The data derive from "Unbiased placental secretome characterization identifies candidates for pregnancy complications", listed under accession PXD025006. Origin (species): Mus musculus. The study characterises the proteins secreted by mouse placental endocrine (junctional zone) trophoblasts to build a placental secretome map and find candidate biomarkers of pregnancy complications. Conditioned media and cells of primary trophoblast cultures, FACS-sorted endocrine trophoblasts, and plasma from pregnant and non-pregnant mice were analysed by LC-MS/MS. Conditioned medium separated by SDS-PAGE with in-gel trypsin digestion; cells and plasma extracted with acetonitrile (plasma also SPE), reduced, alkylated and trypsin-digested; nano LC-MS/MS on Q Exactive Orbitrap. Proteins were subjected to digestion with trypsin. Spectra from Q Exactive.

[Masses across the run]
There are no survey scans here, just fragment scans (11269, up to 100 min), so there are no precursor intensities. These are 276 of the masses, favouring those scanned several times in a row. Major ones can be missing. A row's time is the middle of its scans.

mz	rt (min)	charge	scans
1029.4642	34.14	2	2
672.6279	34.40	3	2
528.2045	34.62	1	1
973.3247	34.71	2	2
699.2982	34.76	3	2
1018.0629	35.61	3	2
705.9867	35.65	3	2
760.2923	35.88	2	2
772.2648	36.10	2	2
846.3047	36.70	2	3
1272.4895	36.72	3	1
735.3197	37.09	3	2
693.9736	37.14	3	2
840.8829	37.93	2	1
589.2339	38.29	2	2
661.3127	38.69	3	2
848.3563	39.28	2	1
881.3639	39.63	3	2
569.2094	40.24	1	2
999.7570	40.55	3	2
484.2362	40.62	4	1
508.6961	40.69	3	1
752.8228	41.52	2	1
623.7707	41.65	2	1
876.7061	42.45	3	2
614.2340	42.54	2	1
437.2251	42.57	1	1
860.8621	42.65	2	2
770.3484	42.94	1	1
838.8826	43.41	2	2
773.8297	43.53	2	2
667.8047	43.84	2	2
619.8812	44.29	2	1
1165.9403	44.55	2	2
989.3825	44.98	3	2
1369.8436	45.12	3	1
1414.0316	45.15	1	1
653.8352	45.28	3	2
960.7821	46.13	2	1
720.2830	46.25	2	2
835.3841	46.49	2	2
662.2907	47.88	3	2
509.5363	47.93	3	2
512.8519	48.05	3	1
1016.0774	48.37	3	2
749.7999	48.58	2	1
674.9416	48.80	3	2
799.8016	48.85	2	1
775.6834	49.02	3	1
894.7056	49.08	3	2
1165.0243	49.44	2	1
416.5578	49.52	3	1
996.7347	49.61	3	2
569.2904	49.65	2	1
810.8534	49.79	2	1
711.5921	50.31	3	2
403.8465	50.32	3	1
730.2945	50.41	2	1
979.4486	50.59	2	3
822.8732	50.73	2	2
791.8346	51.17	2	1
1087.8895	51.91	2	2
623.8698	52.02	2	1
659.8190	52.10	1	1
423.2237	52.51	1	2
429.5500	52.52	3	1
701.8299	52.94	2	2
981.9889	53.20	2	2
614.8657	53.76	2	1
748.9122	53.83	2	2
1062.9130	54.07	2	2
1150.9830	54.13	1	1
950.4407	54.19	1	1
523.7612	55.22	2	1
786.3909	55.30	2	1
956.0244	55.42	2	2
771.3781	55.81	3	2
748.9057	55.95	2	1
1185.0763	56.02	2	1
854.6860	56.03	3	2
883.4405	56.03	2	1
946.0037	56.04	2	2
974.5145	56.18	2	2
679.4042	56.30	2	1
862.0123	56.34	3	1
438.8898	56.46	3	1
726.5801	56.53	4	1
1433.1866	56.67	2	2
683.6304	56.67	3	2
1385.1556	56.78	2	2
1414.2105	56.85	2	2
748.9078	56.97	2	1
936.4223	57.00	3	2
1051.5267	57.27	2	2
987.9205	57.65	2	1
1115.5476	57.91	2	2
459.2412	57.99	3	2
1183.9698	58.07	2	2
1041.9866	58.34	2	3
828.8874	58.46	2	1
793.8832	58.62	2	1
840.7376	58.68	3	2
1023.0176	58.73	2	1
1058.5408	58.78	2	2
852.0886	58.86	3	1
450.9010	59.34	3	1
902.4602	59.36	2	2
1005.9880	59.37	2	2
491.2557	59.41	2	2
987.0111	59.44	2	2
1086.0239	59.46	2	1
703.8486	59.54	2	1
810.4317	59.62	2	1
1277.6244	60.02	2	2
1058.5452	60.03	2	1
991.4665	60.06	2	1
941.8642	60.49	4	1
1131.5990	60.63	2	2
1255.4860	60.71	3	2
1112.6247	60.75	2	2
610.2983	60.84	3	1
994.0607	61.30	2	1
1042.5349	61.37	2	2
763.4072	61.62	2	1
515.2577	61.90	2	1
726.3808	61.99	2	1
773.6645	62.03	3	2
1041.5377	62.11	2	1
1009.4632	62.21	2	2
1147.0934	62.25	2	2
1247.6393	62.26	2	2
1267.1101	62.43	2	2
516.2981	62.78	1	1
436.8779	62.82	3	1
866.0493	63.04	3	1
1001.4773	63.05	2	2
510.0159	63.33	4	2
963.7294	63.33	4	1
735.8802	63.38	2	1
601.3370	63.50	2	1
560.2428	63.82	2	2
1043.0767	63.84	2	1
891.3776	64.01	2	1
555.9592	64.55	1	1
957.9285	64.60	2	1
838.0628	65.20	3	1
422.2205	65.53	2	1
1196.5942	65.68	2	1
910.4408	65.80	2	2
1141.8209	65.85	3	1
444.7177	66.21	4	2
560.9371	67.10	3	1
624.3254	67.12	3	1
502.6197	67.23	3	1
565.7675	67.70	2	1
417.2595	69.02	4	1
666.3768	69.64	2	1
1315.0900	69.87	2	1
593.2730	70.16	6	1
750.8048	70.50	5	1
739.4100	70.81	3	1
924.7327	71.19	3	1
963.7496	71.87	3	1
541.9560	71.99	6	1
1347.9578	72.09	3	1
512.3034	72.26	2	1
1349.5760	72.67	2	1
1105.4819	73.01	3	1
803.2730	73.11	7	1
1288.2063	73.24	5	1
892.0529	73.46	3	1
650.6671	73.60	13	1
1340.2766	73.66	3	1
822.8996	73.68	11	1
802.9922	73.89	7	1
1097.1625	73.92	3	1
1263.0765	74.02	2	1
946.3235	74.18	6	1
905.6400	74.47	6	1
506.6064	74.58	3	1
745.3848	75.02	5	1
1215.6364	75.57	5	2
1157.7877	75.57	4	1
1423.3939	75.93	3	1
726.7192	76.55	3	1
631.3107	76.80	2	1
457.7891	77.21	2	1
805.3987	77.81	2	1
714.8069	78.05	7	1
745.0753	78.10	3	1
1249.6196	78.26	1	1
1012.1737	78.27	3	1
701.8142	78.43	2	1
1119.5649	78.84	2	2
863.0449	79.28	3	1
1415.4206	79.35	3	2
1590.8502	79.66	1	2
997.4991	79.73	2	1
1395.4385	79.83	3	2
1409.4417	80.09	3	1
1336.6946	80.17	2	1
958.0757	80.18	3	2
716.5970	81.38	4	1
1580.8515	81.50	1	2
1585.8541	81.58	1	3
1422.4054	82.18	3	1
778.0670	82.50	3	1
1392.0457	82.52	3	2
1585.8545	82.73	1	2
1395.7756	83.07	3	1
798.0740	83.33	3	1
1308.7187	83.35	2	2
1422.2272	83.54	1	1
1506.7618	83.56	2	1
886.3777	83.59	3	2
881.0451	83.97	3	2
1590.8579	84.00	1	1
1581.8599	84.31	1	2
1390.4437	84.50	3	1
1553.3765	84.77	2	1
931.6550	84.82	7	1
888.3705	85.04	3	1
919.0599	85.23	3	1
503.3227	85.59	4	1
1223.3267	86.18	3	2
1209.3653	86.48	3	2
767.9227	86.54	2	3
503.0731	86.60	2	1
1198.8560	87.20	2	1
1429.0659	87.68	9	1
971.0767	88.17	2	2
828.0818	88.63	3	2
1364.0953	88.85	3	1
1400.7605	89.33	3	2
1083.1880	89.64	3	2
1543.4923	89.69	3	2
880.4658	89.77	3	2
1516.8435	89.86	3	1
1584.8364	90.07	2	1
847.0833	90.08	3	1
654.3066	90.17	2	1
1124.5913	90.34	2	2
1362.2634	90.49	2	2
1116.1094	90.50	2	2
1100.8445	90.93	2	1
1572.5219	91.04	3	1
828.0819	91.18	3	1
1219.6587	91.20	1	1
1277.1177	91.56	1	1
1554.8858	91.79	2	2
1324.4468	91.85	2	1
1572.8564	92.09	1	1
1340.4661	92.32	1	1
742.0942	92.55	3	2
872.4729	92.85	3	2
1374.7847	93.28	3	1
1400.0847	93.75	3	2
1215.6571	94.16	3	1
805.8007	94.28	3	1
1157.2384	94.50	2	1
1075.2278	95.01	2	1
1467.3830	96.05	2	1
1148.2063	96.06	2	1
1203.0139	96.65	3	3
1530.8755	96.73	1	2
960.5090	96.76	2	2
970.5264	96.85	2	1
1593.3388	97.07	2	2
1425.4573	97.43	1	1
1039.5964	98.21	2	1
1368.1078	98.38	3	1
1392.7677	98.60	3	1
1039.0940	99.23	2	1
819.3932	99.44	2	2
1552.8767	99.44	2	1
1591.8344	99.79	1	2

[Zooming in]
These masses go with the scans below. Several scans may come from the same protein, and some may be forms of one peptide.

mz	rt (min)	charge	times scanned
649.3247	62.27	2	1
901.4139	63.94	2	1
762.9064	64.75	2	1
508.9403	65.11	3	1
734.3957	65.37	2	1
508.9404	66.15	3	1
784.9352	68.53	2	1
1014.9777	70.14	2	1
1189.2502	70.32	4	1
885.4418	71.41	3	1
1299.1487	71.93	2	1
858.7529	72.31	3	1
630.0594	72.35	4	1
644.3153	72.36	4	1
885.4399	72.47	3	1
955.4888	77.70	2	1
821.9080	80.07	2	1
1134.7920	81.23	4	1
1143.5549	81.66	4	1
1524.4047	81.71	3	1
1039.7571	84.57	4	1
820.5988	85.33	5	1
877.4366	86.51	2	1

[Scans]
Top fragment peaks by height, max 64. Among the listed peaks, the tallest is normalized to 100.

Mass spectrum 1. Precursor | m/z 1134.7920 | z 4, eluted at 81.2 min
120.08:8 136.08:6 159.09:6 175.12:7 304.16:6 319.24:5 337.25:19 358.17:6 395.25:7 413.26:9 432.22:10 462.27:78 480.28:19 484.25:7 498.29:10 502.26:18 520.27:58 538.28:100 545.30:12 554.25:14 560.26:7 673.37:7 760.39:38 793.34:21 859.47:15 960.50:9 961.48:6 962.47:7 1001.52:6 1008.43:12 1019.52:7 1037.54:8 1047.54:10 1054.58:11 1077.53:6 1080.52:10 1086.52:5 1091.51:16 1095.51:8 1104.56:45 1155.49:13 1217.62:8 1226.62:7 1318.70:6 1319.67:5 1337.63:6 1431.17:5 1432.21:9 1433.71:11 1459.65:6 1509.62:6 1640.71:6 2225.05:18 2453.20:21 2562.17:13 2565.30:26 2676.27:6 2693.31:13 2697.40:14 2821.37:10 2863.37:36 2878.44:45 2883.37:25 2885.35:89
Explained peaks:
120.08 imm F
136.08 imm Y
159.09 imm W
175.12 y(1)
304.16 y(2)
432.22 y(3)
545.30 y(4)
673.37 y(5)
760.39 y(6)
793.34 b(7)
859.47 y(7)
960.50 y(8)
1008.43 b(9)
1047.54 y(9)
1104.56 y(10)
1155.49 b(10)
1217.62 y(11)
1226.62 y(21)(2+)
1318.70 y(12)
1433.71 y(13)
1640.71 b(15)-H2O
2225.05 y(19)
2565.30 y(22)
2676.27 y(23)-NH3
2693.31 y(23)
2821.37 y(24)
2878.44 y(25)
Plausible peptides: {"DSGRDYVSQFESSSLGQQLNLNLLENWDTLGSTVSQLQER plus a sodium ion in place of a proton (+21.982 Da), site not determined": "90%"}

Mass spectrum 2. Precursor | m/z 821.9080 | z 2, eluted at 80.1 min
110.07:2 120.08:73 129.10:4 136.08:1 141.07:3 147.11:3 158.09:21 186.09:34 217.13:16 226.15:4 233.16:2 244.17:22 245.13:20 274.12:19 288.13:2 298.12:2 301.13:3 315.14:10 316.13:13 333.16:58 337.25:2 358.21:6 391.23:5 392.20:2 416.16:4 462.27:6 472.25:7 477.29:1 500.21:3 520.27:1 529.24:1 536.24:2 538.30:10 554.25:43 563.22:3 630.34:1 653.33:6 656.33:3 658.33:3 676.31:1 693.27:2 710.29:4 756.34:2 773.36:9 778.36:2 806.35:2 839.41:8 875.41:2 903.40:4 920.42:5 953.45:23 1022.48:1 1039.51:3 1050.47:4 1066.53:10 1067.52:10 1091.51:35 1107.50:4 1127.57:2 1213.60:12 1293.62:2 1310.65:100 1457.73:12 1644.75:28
Explained peaks:
120.08 imm F
129.10 y(1)-H2O
147.11 y(1)
158.09 a(2)
186.09 b(2)
217.13 FP-CO internal
226.15 y(2)-H2O
244.17 y(2)
245.13 FP internal
301.13 NW internal
315.14 b(3)-H2O
316.13 b(3)-NH3
333.16 b(3)
358.21 PFI internal
391.23 y(3)
392.20 FPF internal
416.16 NWD internal
472.25 PFIN internal
529.24 INWD internal
538.30 y(4)
563.22 NWDF internal
653.33 y(5)
658.33 PFINW internal
773.36 PFINWD internal
839.41 y(6)
953.45 y(7)
1066.53 y(8)
1213.60 y(9)
1293.62 y(10)-NH3
1310.65 y(10)
1457.73 y(11)
Plausible peptides: {"NAFPFINWDFFPK": "99%"}

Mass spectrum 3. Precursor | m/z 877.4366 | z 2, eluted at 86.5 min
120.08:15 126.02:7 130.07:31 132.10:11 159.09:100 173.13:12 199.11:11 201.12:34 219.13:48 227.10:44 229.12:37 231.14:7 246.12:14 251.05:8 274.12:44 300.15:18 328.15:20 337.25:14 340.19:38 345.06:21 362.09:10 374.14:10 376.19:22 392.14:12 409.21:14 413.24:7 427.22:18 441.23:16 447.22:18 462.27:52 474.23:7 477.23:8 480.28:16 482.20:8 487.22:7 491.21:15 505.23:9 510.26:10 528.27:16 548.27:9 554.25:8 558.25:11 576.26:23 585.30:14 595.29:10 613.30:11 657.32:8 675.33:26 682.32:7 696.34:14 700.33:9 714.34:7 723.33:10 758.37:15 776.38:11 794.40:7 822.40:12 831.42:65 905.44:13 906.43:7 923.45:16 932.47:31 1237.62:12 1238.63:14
Explained peaks:
120.08 imm F
132.10 y(1)
159.09 imm W
201.12 a(2)
219.13 y(2)
229.12 b(2)
300.15 DLA internal
328.15 TPE internal
340.19 PEI internal
374.14 EFD-H2O internal
376.19 b(3)
392.14 EFD internal
427.22 PEIS internal
441.23 TPEI internal
447.22 FDLA internal
474.23 y(4)-H2O
491.21 b(4)
505.23 EFDL internal
613.30 PEISW internal
657.32 b(6)-H2O
675.33 b(6)
700.33 PEISWS internal
822.40 b(7)
831.42 y(7)
905.44 b(8)-H2O
923.45 b(8)
932.47 y(8)
Plausible peptides: {"VEFDLAFTPEISWSL": "99%"}

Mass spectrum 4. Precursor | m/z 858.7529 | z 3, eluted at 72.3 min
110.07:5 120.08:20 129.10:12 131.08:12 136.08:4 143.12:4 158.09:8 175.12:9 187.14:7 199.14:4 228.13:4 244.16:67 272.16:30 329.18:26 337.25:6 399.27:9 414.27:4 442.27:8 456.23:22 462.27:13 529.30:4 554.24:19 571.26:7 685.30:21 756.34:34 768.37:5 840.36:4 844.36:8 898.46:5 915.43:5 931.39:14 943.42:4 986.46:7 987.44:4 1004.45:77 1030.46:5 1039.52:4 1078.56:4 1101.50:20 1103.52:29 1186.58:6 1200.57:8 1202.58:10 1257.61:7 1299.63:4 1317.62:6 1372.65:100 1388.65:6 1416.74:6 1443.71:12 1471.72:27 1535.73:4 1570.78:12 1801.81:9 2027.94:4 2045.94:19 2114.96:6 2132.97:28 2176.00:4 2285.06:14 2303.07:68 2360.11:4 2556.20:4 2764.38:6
Explained peaks:
110.07 imm H
120.08 imm F
131.08 a(1)
158.09 y(1)-NH3
175.12 y(1)
199.14 VV internal
244.16 a(2)
272.16 b(2)
329.18 b(3)
414.27 a(4)
442.27 b(4)
456.23 y(4)
529.30 b(5)
571.26 y(5)
685.30 y(6)
756.34 y(7)
768.37 y(14)(2+)
840.36 y(8)-NH3
1004.45 y(9)
1039.52 b(9)
1103.52 y(10)
1186.58 b(10)
1200.57 b(22)(2+)
1202.58 y(11)
1257.61 b(11)
1317.62 y(12)
1372.65 b(12)
1388.65 y(13)
1471.72 b(13)
1535.73 y(14)
1570.78 b(14)
1801.81 y(16)
2027.94 y(18)-H2O
2045.94 y(18)
2114.96 y(19)-H2O
2132.97 y(19)
2285.06 y(21)-H2O
2303.07 y(21)
Plausible peptides: {"[+57.0215]-TLGISPFHEFADVVFTANDSGHR": "60%", "something unlisted": "40%"}

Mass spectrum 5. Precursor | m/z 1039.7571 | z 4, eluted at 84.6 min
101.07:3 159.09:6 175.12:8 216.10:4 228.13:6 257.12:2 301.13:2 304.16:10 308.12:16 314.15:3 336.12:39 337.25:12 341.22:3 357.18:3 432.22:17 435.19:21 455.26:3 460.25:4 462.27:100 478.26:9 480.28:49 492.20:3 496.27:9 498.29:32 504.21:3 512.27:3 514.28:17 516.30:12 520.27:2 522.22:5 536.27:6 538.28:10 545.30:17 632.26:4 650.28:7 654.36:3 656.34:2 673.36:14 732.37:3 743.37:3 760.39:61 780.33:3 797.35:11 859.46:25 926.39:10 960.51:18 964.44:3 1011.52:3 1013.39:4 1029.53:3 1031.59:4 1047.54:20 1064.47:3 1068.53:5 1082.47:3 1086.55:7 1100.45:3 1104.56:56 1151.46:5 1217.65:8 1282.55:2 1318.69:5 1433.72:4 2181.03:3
Against scan 1, the neutral mass is about 380.14 Da lighter. The peaks in common include that scan's y(6), y(7), y(8), y(9), y(10), y(11), y(12) and y(13).
Explained peaks:
101.07 imm Q
159.09 imm W
175.12 y(1)
216.10 SQ internal
228.13 LN internal
257.12 QQ internal
301.13 NW internal
304.16 y(2)
308.12 a(2)
314.15 GQQ internal
336.12 b(2)
341.22 LNL internal
357.18 LEN internal
432.22 y(3)
435.19 b(3)
455.26 LNLN internal
492.20 SQFE internal
504.21 b(4)-H2O
522.22 b(4)
545.30 y(4)
632.26 b(5)-H2O
650.28 b(5)
656.34 y(5)-NH3
673.36 y(5)
743.37 y(6)-NH3
760.39 y(6)
797.35 b(6)
859.46 y(7)
926.39 b(7)
960.51 y(8)
1029.53 y(9)-H2O
1047.54 y(9)
1086.55 y(10)-H2O
1100.45 b(9)
1104.56 y(10)
1217.65 y(11)
1282.55 b(11)-H2O
1318.69 y(12)
1433.72 y(13)
2181.03 b(19)
Plausible peptides: {"[+57.0215]-DYVSQFESSSLGQQLNLNLLENWDTLGSTVSQLQER": "65%", "D[+57.0215]YVSQFESSSLGQQLNLNLLENWDTLGSTVSQLQER": "5%", "something unlisted": "30%"}
The doubt is over which residue is modified.

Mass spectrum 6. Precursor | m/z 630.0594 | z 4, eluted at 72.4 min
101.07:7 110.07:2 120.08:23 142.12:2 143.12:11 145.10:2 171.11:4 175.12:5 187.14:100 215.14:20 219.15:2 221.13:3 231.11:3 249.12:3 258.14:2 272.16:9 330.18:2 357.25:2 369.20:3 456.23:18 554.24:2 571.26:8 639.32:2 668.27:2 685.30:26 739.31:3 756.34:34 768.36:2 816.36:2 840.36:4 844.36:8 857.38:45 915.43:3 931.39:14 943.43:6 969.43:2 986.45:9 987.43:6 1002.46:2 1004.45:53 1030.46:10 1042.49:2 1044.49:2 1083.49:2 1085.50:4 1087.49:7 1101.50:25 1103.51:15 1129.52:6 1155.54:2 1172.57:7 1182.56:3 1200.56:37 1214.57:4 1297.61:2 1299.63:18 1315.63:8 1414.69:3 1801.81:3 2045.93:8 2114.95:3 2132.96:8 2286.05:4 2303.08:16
Explained peaks:
110.07 imm H
120.08 imm F
143.12 LG-CO internal
171.11 LG internal
175.12 y(1)
187.14 a(2)
215.14 b(2)
221.13 FT-CO internal
231.11 FT-H2O internal
249.12 FT internal
258.14 GIS internal
272.16 b(3)
369.20 y(3)
456.23 y(4)
571.26 y(5)
668.27 y(6)-NH3
685.30 y(6)
739.31 y(7)-NH3
756.34 y(7)
768.36 y(14)(2+)
840.36 y(8)-NH3
857.38 y(8)
986.45 y(9)-H2O
1004.45 y(9)
1085.50 y(10)-H2O
1103.51 y(10)
1297.61 b(12)-H2O
1315.63 b(12)
1414.69 b(13)
1801.81 y(16)
2045.93 y(18)
2114.95 y(19)-H2O
2132.96 y(19)
2286.05 y(21)-NH3
2303.08 y(21)
Plausible peptides: {"TLGISPFHEFADVVFTANDSGHR": "99%"}

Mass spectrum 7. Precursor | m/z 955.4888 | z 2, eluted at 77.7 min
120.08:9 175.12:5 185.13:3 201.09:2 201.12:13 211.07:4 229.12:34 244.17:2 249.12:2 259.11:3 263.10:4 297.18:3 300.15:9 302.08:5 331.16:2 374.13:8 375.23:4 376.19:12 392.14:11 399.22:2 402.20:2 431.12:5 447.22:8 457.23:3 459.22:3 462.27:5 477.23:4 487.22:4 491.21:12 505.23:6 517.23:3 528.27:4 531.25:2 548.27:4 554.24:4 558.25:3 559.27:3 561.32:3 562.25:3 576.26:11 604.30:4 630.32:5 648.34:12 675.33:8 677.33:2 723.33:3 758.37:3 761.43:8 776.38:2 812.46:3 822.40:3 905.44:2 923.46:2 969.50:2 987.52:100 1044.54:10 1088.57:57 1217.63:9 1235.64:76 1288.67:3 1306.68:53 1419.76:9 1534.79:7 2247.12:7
Against scan 3, the neutral mass is about 156.10 Da heavier. Shared peaks include scan 3's b(2), b(3), b(4), b(6) and b(7). Shifted by that mass: scan 3's y(2) to 375.23 (y(3) here), y(7) to 987.52 (y(8) here), y(8) to 1088.57 (y(9) here).
Explained peaks:
120.08 imm F
175.12 y(1)
185.13 LA internal
201.12 a(2)
229.12 b(2)
249.12 FT internal
263.10 FD internal
300.15 DLA internal
374.13 EFD-H2O internal
375.23 y(3)
376.19 b(3)
392.14 EFD internal
447.22 FDLA internal
491.21 b(4)
505.23 EFDL internal
561.32 y(4)
604.30 b(5)
648.34 y(5)
675.33 b(6)
761.43 y(6)
822.40 b(7)
905.44 b(8)-H2O
987.52 y(8)
1088.57 y(9)
1217.63 y(10)-H2O
1235.64 y(10)
1288.67 y(11)-H2O
1306.68 y(11)
1419.76 y(12)
1534.79 y(13)
Plausible peptides: {"VEFDLAFTPEISWSLR": "99%"}

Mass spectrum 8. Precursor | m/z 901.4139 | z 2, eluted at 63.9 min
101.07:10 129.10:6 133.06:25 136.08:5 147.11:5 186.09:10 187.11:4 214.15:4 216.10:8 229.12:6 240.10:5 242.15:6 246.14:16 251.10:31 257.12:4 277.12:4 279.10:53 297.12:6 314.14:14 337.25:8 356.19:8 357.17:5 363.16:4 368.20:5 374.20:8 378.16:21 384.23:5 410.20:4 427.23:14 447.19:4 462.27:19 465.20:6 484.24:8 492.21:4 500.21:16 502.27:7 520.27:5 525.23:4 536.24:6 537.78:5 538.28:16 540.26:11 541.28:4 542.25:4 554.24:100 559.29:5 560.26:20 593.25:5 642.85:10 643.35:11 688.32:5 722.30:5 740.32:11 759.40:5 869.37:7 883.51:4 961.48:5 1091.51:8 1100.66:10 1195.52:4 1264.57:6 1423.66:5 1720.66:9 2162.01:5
Explained peaks:
101.07 imm Q
133.06 y(1)
136.08 imm Y
229.12 y(2)-NH3
246.14 y(2)
251.10 a(2)
279.10 b(2)
314.14 GQQ internal
356.19 y(3)-H2O
357.17 y(3)-NH3
363.16 SQF internal
374.20 y(3)
378.16 b(3)
427.23 LGQQ internal
447.19 b(4)-H2O
465.20 b(4)
492.21 SQFE internal
502.27 y(4)
542.25 y(5)-NH3
593.25 b(5)
740.32 b(6)
759.40 y(7)
869.37 b(7)
Plausible peptides: {"DYVSQFESSSLGQQLN": "99%"}

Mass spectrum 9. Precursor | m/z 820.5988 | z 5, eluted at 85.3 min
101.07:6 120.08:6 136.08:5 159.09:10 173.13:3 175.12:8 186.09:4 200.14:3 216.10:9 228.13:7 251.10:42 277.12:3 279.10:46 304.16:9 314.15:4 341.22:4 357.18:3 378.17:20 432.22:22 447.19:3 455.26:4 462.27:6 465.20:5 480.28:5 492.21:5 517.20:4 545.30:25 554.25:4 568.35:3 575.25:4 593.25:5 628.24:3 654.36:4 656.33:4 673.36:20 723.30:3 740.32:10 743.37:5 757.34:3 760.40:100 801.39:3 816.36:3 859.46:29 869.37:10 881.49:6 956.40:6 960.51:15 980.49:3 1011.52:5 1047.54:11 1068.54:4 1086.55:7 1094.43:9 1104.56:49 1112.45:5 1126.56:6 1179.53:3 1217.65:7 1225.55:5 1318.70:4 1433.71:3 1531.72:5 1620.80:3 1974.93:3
Compared with scan 8, the neutral mass is about 2297.14 Da heavier. The peaks in common include that scan's b(2), b(3), b(4), b(5), b(6) and b(7).
Explained peaks:
101.07 imm Q
120.08 imm F
136.08 imm Y
159.09 imm W
175.12 y(1)
186.09 GQ internal
200.14 LN-CO internal
216.10 SQ internal
228.13 LN internal
251.10 a(2)
277.12 FE internal
279.10 b(2)
304.16 y(2)
314.15 GQQ internal
341.22 LNL internal
357.18 LEN internal
378.17 b(3)
432.22 y(3)
447.19 b(4)-H2O
455.26 LNLN internal
465.20 b(4)
492.21 SQFE internal
545.30 y(4)
575.25 b(5)-H2O
593.25 b(5)
656.33 y(5)-NH3
673.36 y(5)
723.30 b(6)-NH3
740.32 b(6)
743.37 y(6)-NH3
760.40 y(6)
859.46 y(7)
869.37 b(7)
956.40 b(8)
960.51 y(8)
1047.54 y(9)
1086.55 y(10)-H2O
1104.56 y(10)
1112.45 b(10)-H2O
1217.65 y(11)
1225.55 b(11)-H2O
1318.70 y(12)
Plausible peptides: {"DYVSQFESSSLGQQLNLNLLENWDTLGSTVSQLQER": "90%"}

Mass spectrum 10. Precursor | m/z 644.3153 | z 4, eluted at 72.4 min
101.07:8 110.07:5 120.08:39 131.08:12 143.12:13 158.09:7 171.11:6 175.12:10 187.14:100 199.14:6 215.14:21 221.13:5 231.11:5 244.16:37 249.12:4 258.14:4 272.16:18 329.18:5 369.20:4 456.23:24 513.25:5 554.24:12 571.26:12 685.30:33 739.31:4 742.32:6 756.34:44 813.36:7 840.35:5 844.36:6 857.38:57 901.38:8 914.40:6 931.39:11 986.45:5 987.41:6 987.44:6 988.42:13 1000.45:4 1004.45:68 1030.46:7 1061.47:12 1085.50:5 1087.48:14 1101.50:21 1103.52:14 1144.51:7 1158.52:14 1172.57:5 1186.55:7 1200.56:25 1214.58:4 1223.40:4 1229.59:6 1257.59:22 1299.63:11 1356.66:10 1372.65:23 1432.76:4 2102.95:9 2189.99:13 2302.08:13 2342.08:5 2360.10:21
Explained peaks:
110.07 imm H
120.08 imm F
143.12 LG-CO internal
158.09 y(1)-NH3
171.11 LG internal
175.12 y(1)
187.14 a(2)
199.14 VV internal
215.14 b(2)
221.13 FT-CO internal
231.11 FT-H2O internal
244.16 a(3)
249.12 FT internal
258.14 GIS internal
272.16 b(3)
369.20 y(3)
456.23 y(4)
571.26 y(5)
685.30 y(6)
739.31 y(7)-NH3
756.34 y(7)
840.35 y(8)-NH3
857.38 y(8)
986.45 y(9)-H2O
1004.45 y(9)
1085.50 y(10)-H2O
1103.52 y(10)
1200.56 b(22)(2+)
1372.65 b(12)
2102.95 y(18)
2189.99 y(19)
2342.08 y(21)-H2O
2360.10 y(21)
Plausible peptides: {"TLGISPFH[+57.0215]EFADVVFTANDSGHR": "30%", "[+57.0215]-TLGISPFHEFADVVFTANDSGHR": "15%", "TLGISPFHEFAD[+57.0215]VVFTANDSGHR": "15%", "TLGISPFHE[+57.0215]FADVVFTANDSGHR": "10%", "something unlisted": "30%"}
The doubt is over which residue is modified.

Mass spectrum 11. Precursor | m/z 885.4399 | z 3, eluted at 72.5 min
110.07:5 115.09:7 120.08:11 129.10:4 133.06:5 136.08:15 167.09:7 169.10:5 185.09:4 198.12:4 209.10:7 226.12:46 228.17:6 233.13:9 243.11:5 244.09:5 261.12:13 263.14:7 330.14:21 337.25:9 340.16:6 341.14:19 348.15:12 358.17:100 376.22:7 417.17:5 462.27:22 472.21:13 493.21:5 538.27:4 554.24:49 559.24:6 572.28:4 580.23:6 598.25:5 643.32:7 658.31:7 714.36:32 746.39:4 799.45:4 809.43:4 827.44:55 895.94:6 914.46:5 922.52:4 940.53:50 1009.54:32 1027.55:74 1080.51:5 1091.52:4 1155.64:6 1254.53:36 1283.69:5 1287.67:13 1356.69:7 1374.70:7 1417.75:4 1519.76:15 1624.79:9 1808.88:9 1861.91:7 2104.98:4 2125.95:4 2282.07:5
Explained peaks:
110.07 imm H
133.06 y(1)
136.08 imm Y
167.09 a(1)
185.09 SP internal
198.12 PQ-CO internal
226.12 PQ internal
243.11 y(2)-H2O
244.09 y(2)-NH3
261.12 y(2)
330.14 SPY-H2O internal
340.16 y(3)-H2O
341.14 y(3)-NH3
348.15 SPY internal
358.17 y(3)
472.21 y(4)
559.24 y(5)
572.28 b(4)
598.25 PYSYS internal
643.32 b(5)
658.31 y(6)
714.36 b(6)
799.45 a(7)
809.43 b(7)-H2O
827.44 b(7)
922.52 b(8)-H2O
940.53 b(8)
1009.54 b(9)-H2O
1027.55 b(9)
1287.67 b(11)
1356.69 b(12)-H2O
1374.70 b(12)
1519.76 b(13)-H2O
1624.79 b(14)
1808.88 b(16)-H2O
Plausible peptides: {"H[+57.0215]YTIAALLSPYSYSTTAVVSNPQN": "55%", "[+57.0215]-HYTIAALLSPYSYSTTAVVSNPQN": "5%", "something unlisted": "40%"}
The doubt is over which residue is modified.

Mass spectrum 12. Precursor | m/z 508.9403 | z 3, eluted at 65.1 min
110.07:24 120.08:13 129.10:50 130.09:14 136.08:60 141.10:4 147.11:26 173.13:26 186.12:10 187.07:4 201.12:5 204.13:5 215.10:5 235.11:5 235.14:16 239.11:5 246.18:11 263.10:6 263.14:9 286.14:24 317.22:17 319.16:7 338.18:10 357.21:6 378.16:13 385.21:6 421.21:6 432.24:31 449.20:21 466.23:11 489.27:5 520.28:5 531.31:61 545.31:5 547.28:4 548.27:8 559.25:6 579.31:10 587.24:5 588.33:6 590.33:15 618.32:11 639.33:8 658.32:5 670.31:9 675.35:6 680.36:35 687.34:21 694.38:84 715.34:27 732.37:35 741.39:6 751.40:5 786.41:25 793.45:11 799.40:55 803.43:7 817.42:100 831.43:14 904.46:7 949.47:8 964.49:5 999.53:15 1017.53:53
Explained peaks:
120.08 imm F
129.10 a(1)
130.09 y(1)-NH3
136.08 imm Y
147.11 y(1)
187.07 DA internal
215.10 VD internal
235.11 DF-CO internal
235.14 VY-CO internal
246.18 y(2)
263.10 DF internal
263.14 VY internal
286.14 VDA internal
317.22 y(3)
378.16 YVD internal
385.21 VDAV internal
432.24 y(4)
449.20 YVDA internal
531.31 y(5)
590.33 a(5)
618.32 b(5)
694.38 y(6)
715.34 b(6)-NH3
732.37 b(6)
793.45 y(7)
831.43 b(7)
Plausible peptides: {"[+57.0215]-VKDFANVYVDAVK": "40%", "VKD[+57.0215]FANVYVDAVK": "15%", "VK[+57.0215]DFANVYVDAVK": "15%", "something unlisted": "30%"}
The doubt is over which residue is modified.

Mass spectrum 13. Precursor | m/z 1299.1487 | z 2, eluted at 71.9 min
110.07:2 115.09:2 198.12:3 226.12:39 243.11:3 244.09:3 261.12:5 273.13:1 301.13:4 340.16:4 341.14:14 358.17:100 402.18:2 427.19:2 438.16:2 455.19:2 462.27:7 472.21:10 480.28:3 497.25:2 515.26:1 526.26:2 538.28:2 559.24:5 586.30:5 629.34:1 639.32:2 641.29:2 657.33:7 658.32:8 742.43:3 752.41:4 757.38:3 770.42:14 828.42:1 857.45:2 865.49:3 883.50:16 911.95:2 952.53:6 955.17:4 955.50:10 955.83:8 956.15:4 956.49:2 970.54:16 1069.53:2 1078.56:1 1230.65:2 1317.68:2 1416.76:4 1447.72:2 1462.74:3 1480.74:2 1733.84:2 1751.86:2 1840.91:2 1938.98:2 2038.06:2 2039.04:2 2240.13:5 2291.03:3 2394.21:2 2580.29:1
Explained peaks:
110.07 imm H
198.12 PQ-CO internal
226.12 PQ internal
243.11 y(2)-H2O
244.09 y(2)-NH3
261.12 y(2)
273.13 a(2)
301.13 b(2)
340.16 y(3)-H2O
341.14 y(3)-NH3
358.17 y(3)
402.18 b(3)
427.19 SNPQ internal
455.19 y(4)-NH3
472.21 y(4)
497.25 b(4)-H2O
515.26 b(4)
559.24 y(5)
586.30 b(5)
629.34 a(6)
639.32 b(6)-H2O
641.29 y(6)-NH3
657.33 b(6)
658.32 y(6)
742.43 a(7)
752.41 b(7)-H2O
757.38 y(7)
770.42 b(7)
828.42 y(8)
865.49 b(8)-H2O
883.50 b(8)
911.95 b(17)-H2O(2+)
952.53 b(9)-H2O
970.54 b(9)
1230.65 b(11)
1317.68 b(12)
1462.74 b(13)-H2O
1480.74 b(13)
1751.86 b(16)-H2O
1840.91 b(17)
2039.04 b(19)
2240.13 b(21)
Plausible peptides: {"HYTIAALLSPYSYSTTAVVSNPQN": "99%"}

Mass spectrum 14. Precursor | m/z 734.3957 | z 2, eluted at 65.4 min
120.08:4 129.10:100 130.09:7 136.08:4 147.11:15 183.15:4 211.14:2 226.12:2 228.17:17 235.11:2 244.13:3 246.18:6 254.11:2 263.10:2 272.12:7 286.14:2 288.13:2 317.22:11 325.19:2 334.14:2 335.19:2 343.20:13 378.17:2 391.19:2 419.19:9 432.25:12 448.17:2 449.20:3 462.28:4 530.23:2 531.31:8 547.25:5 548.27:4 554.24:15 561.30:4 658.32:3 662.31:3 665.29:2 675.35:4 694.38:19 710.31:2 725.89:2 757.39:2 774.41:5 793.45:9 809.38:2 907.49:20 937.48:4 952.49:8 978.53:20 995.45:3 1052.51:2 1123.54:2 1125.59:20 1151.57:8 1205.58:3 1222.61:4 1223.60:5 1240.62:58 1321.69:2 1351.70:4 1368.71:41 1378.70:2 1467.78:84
Explained peaks:
120.08 imm F
129.10 y(1)-H2O
130.09 y(1)-NH3
136.08 imm Y
147.11 y(1)
211.14 b(2)-NH3
228.17 b(2)
235.11 DF-CO internal
244.13 KD internal
246.18 y(2)
263.10 DF internal
286.14 VDA internal
317.22 y(3)
325.19 b(3)-H2O
334.14 DFA internal
343.20 b(3)
378.17 YVD internal
432.25 y(4)
449.20 YVDA internal
531.31 y(5)
561.30 b(5)
658.32 b(6)-NH3
675.35 b(6)
694.38 y(6)
725.89 prec-NH3(2+)
757.39 b(7)-NH3
774.41 b(7)
793.45 y(7)
907.49 y(8)
937.48 b(8)
978.53 y(9)
1125.59 y(10)
1151.57 b(10)
1205.58 b(11)-NH3
1222.61 b(11)
1223.60 y(11)-NH3
1240.62 y(11)
1321.69 b(12)
1351.70 y(12)-NH3
1368.71 y(12)
1467.78 prec
Plausible peptides: {"VKDFANVYVDAVK": "99%"}

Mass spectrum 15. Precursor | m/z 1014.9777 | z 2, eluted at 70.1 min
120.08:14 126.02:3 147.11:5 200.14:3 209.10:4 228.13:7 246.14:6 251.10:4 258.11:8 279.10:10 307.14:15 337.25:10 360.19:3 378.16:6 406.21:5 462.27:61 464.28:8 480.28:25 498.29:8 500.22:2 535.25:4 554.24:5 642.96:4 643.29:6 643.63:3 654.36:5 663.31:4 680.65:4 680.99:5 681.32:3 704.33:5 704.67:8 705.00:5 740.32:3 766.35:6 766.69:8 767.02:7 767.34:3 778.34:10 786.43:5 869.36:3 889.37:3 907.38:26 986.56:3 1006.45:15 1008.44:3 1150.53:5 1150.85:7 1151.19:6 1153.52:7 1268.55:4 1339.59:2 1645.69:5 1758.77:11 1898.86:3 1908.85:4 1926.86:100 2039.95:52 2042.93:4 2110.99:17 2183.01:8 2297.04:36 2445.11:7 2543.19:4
Relative to scan 8, this peptide measures about 227.13 Da heavier. Shared peaks include that scan's b(2), b(3), b(6), b(7) and y(2). Shifted by that mass: scan 8's y(1) to 360.19 (y(3) here).
Explained peaks:
120.08 imm F
228.13 y(2)-H2O
246.14 y(2)
251.10 a(2)
279.10 b(2)
360.19 y(3)
378.16 b(3)
740.32 b(6)
869.36 b(7)
Plausible peptides: {"DYVSQFESSSLGQQLNLN": "65%", "something unlisted": "35%"}

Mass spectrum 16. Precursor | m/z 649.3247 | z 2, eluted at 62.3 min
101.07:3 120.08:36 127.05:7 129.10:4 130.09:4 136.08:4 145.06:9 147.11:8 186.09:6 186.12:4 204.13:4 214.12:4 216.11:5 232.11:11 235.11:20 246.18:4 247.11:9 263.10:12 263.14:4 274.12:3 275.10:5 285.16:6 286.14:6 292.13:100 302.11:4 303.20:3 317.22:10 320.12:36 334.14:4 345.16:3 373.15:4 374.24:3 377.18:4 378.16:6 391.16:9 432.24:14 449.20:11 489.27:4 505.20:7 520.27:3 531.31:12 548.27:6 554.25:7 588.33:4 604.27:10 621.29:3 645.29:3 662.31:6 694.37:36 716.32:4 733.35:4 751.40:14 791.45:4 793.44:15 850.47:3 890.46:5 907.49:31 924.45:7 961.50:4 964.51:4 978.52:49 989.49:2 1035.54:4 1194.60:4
Explained peaks:
120.08 imm F
129.10 y(1)-H2O
130.09 y(1)-NH3
136.08 imm Y
145.06 a(1)
147.11 y(1)
186.09 AN internal
186.12 NV-CO internal
214.12 NV internal
246.18 y(2)
263.14 VY internal
285.16 ANV internal
286.14 VDA internal
292.13 a(2)
302.11 b(2)-H2O
317.22 y(3)
320.12 b(2)
373.15 b(3)-H2O
377.18 NVY internal
378.16 YVD internal
391.16 b(3)
432.24 y(4)
449.20 YVDA internal
505.20 b(4)
531.31 y(5)
604.27 b(5)
694.37 y(6)
793.44 y(7)
890.46 y(8)-NH3
907.49 y(8)
961.50 y(9)-NH3
978.52 y(9)
Plausible peptides: {"D[+57.0215]FANVYVDAVK": "35%", "[+57.0215]-DFANVYVDAVK": "30%", "something unlisted": "35%"}
The doubt is over which residue is modified.

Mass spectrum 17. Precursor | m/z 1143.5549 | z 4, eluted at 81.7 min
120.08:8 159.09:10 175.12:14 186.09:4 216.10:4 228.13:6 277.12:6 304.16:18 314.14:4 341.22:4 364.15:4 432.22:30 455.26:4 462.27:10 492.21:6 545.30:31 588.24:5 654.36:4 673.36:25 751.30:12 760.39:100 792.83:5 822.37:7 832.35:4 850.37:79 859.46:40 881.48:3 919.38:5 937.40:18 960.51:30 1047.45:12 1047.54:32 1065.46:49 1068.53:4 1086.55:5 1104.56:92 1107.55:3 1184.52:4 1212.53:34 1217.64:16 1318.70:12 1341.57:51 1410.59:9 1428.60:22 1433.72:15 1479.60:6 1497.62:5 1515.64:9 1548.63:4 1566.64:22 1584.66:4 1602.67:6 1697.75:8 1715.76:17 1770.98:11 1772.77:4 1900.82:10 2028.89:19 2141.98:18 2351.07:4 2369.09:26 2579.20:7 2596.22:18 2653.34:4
Explained peaks:
120.08 imm F
159.09 imm W
175.12 y(1)
186.09 GQ internal
216.10 SQ internal
228.13 LN internal
277.12 FE internal
304.16 y(2)
314.14 GQQ internal
341.22 LNL internal
364.15 FES internal
432.22 y(3)
455.26 LNLN internal
492.21 SQFE internal
545.30 y(4)
588.24 b(5)
673.36 y(5)
751.30 b(6)
760.39 y(6)
792.83 b(14)-H2O(2+)
822.37 a(7)
832.35 b(7)-H2O
850.37 b(7)
859.46 y(7)
919.38 b(8)-H2O
937.40 b(8)
960.51 y(8)
1047.45 b(9)-H2O
1047.54 y(9)
1065.46 b(9)
1086.55 y(10)-H2O
1104.56 y(10)
1212.53 b(10)
1217.64 y(11)
1318.70 y(12)
1341.57 b(11)
1410.59 b(12)-H2O
1428.60 b(12)
1433.72 y(13)
1497.62 b(13)-H2O
1515.64 b(13)
1584.66 b(14)-H2O
1602.67 b(14)
1697.75 b(15)-H2O
1715.76 b(15)
1772.77 b(16)
1900.82 b(17)
2028.89 b(18)
2141.98 b(19)
2351.07 b(21)-H2O
2369.09 b(21)
2579.20 b(23)-NH3
2596.22 b(23)
2653.34 y(23)-H2O
Plausible peptides: {"D[+57.0215]SGRDYVSQFESSSLGQQLNLNLLENWDTLGSTVSQLQER": "30%", "DSGRD[+57.0215]YVSQFESSSLGQQLNLNLLENWDTLGSTVSQLQER": "30%", "something unlisted": "40%"}
The doubt is over which residue is modified.

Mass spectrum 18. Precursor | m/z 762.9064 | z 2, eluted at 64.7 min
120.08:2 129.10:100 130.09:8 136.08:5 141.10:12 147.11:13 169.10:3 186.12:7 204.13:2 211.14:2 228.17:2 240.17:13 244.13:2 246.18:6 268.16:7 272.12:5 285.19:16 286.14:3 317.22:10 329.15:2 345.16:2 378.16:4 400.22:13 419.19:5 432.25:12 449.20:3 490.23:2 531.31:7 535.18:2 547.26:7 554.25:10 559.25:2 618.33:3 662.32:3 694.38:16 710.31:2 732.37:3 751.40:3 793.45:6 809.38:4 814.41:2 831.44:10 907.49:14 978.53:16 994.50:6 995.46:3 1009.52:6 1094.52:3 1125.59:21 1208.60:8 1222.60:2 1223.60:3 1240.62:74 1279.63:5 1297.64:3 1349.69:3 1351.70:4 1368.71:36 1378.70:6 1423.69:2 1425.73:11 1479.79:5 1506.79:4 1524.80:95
Compared with scan 14, this peptide measures about 57.02 Da heavier. The peaks in common include scan 14's y(4), y(5), y(6), y(7), y(8), y(9), y(10) and y(11). Moved by the same mass: that scan's b(2) to 285.19, b(3) to 400.22, b(5) to 618.33, b(6) to 732.37, b(7) to 831.44.
Explained peaks:
120.08 imm F
129.10 y(1)-H2O
130.09 y(1)-NH3
136.08 imm Y
147.11 y(1)
228.17 y(2)-H2O
246.18 y(2)
268.16 b(2)-NH3
285.19 b(2)
286.14 VDA internal
317.22 y(3)
378.16 YVD internal
400.22 b(3)
432.25 y(4)
449.20 YVDA internal
531.31 y(5)
618.33 b(5)
694.38 y(6)
732.37 b(6)
793.45 y(7)
814.41 b(7)-NH3
831.44 b(7)
907.49 y(8)
978.53 y(9)
994.50 b(8)
1125.59 y(10)
1208.60 b(10)
1222.60 y(11)-H2O
1223.60 y(11)-NH3
1240.62 y(11)
1279.63 b(11)
1378.70 b(12)
1425.73 y(12)
1524.80 prec
Plausible peptides: {"VK[+57.0215]DFANVYVDAVK": "60%", "[+57.0215]-VKDFANVYVDAVK": "10%", "something unlisted": "30%"}
The doubt is over which residue is modified.

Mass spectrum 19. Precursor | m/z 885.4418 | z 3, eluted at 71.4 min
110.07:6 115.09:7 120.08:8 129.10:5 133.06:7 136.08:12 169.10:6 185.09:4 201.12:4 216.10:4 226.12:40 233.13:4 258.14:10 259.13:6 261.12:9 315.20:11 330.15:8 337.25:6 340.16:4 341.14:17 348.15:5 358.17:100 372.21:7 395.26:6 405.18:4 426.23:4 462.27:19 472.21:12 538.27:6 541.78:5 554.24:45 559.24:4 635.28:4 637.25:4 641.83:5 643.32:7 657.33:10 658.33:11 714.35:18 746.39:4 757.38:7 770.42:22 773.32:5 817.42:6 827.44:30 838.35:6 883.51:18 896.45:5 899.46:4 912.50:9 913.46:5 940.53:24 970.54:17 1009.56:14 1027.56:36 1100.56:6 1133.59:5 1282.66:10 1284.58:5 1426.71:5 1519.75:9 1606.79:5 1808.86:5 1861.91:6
Explained peaks:
110.07 imm H
133.06 y(1)
136.08 imm Y
185.09 SP internal
201.12 LS internal
226.12 PQ internal
261.12 y(2)
330.15 SPY-H2O internal
340.16 y(3)-H2O
341.14 y(3)-NH3
348.15 SPY internal
358.17 y(3)
472.21 y(4)
643.32 b(5)
658.33 y(6)
714.35 b(6)
757.38 y(7)
827.44 b(7)
940.53 b(8)
1009.56 b(9)-H2O
1027.56 b(9)
1519.75 b(13)-H2O
1606.79 b(14)-H2O
1808.86 b(16)-H2O
Plausible peptides: {"H[+57.0215]YTIAALLSPYSYSTTAVVSNPQN": "40%", "[+57.0215]-HYTIAALLSPYSYSTTAVVSNPQN": "20%", "something unlisted": "40%"}
The doubt is over which residue is modified.

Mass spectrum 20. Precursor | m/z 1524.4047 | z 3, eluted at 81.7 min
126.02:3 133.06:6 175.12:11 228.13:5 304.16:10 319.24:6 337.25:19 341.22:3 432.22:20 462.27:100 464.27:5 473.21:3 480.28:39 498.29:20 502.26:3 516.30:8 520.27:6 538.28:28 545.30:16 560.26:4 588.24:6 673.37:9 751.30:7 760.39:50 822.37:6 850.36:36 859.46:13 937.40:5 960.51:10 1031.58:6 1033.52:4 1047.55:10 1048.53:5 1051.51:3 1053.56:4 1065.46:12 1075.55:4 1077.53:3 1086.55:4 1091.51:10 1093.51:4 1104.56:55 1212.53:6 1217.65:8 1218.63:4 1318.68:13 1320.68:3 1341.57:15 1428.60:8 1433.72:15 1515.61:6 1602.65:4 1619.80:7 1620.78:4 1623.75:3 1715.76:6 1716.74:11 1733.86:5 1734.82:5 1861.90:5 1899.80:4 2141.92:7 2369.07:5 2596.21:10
Explained peaks:
175.12 y(1)
228.13 LN internal
304.16 y(2)
341.22 LNL internal
432.22 y(3)
473.21 b(4)
545.30 y(4)
588.24 b(5)
673.37 y(5)
751.30 b(6)
760.39 y(6)
822.37 a(7)
850.36 b(7)
859.46 y(7)
937.40 b(8)
960.51 y(8)
1047.55 y(9)
1065.46 b(9)
1086.55 y(10)-H2O
1104.56 y(10)
1212.53 b(10)
1217.65 y(11)
1318.68 y(12)
1341.57 b(11)
1428.60 b(12)
1433.72 y(13)
1515.61 b(13)
1602.65 b(14)
1619.80 y(14)
1715.76 b(15)
1733.86 y(15)
2369.07 b(21)
2596.21 b(23)
Plausible peptides: {"[+57.0215]-DSGRDYVSQFESSSLGQQLNLNLLENWDTLGSTVSQLQER": "40%", "D[+57.0215]SGRDYVSQFESSSLGQQLNLNLLENWDTLGSTVSQLQER": "20%", "something unlisted": "40%"}
The doubt is over which residue is modified.

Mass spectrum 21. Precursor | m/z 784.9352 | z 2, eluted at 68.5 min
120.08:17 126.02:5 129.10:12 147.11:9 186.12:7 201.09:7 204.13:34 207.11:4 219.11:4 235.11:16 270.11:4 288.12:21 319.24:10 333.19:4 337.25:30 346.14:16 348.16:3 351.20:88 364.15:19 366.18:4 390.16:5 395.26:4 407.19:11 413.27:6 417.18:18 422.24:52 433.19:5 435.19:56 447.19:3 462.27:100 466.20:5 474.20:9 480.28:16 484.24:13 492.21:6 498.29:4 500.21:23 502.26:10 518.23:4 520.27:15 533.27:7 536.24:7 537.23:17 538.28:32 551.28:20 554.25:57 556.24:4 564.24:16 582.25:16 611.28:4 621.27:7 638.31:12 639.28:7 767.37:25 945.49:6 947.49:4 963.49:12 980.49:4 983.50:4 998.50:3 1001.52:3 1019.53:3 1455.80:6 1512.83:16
Explained peaks: -
Plausible peptides: none found

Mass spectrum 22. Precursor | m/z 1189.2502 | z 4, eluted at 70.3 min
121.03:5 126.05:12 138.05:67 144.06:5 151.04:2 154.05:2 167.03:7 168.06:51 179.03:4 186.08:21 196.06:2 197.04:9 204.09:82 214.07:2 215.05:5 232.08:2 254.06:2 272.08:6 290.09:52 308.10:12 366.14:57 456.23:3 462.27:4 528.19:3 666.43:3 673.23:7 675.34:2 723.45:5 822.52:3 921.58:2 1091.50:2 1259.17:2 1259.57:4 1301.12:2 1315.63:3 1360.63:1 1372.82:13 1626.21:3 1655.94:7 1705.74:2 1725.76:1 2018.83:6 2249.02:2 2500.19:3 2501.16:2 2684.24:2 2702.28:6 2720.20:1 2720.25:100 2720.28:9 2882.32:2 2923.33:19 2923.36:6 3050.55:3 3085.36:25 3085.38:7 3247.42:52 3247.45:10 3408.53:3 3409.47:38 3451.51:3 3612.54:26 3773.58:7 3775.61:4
Explained peaks: -
Plausible peptides: not identified

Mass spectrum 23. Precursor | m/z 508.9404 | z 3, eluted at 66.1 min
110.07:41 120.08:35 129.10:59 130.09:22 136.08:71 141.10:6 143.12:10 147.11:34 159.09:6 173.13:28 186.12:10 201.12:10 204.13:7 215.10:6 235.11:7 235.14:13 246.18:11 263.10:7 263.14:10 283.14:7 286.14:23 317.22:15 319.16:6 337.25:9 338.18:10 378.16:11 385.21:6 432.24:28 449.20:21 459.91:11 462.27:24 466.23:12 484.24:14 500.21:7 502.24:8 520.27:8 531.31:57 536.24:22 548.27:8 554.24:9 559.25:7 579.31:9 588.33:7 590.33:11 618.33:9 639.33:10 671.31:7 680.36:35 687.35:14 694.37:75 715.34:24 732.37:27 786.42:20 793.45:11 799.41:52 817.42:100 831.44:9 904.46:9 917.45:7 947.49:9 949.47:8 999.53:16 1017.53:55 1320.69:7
Explained peaks:
120.08 imm F
129.10 a(1)
130.09 y(1)-NH3
136.08 imm Y
147.11 y(1)
246.18 y(2)
286.14 VDA internal
317.22 y(3)
378.16 YVD internal
385.21 VDAV internal
432.24 y(4)
449.20 YVDA internal
531.31 y(5)
590.33 a(5)
618.33 b(5)
694.37 y(6)
715.34 b(6)-NH3
732.37 b(6)
793.45 y(7)
831.44 b(7)
Plausible peptides: {"[+57.0215]-VKDFANVYVDAVK": "35%", "VKD[+57.0215]FANVYVDAVK": "15%", "VK[+57.0215]DFANVYVDAVK": "15%", "something unlisted": "35%"}
The doubt is over which residue is modified.

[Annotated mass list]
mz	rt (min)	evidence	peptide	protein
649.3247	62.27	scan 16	D[+57.0215]FANVYVDAVK (only a guess)	Apoa1, if the peptide is right
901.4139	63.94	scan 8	DYVSQFESSSLGQQLN	Apoa1
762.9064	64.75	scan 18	VK[+57.0215]DFANVYVDAVK (uncertain)	Apoa1, if the peptide is right
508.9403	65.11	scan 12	[+57.0215]-VKDFANVYVDAVK (only a guess)	Apoa1, if the peptide is right
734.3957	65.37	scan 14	VKDFANVYVDAVK	Apoa1
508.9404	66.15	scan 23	[+57.0215]-VKDFANVYVDAVK (only a guess)	Apoa1, if the peptide is right
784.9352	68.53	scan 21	unknown	-
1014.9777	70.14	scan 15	DYVSQFESSSLGQQLNLN (uncertain)	Apoa1, if the peptide is right
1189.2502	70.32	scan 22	unknown	-
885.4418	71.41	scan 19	H[+57.0215]YTIAALLSPYSYSTTAVVSNPQN (only a guess)	Ttr, if the peptide is right
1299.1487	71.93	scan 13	HYTIAALLSPYSYSTTAVVSNPQN	Ttr
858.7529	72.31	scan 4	[+57.0215]-TLGISPFHEFADVVFTANDSGHR (uncertain)	Ttr, if the peptide is right
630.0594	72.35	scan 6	TLGISPFHEFADVVFTANDSGHR	Ttr
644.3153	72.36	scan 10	TLGISPFH[+57.0215]EFADVVFTANDSGHR (only a guess)	Ttr, if the peptide is right
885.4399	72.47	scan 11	H[+57.0215]YTIAALLSPYSYSTTAVVSNPQN (uncertain)	Ttr, if the peptide is right
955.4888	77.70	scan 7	VEFDLAFTPEISWSLR	Mug1
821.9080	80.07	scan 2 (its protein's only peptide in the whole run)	NAFPFINWDFFPK	Krtdap (or a close relative) (rests on one peptide)
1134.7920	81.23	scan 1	DSGRDYVSQFESSSLGQQLNLNLLENWDTLGSTVSQLQER, carrying a sodium ion in place of a proton (+21.982 Da) at an undetermined site	Apoa1
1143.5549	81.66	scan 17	D[+57.0215]SGRDYVSQFESSSLGQQLNLNLLENWDTLGSTVSQLQER (only a guess)	Apoa1, if the peptide is right
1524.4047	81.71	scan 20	[+57.0215]-DSGRDYVSQFESSSLGQQLNLNLLENWDTLGSTVSQLQER (only a guess)	Apoa1, if the peptide is right
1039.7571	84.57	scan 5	[+57.0215]-DYVSQFESSSLGQQLNLNLLENWDTLGSTVSQLQER (uncertain)	Apoa1, if the peptide is right
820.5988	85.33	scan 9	DYVSQFESSSLGQQLNLNLLENWDTLGSTVSQLQER	Apoa1
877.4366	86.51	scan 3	VEFDLAFTPEISWSL	Mug1

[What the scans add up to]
- Scans 1, 8, 9 and 14: 4 peptides of Apolipoprotein A-I (Apoa1, Q00623). These scans cover residues 34-86 of its 264 residues. Scans 5, 12, 15, 16, 17, 18, 20 and 23 may belong here too.
- Scans 3 and 7: 2 peptides of Murinoglobulin-1 (Mug1, P28665). These scans cover residues 693-708 of its 1476 residues.
- Scans 6 and 13: 2 peptides of Transthyretin (Ttr, P07309). These scans cover residues 101-147 of its 147 residues. Scans 4, 10, 11 and 19 may belong here too.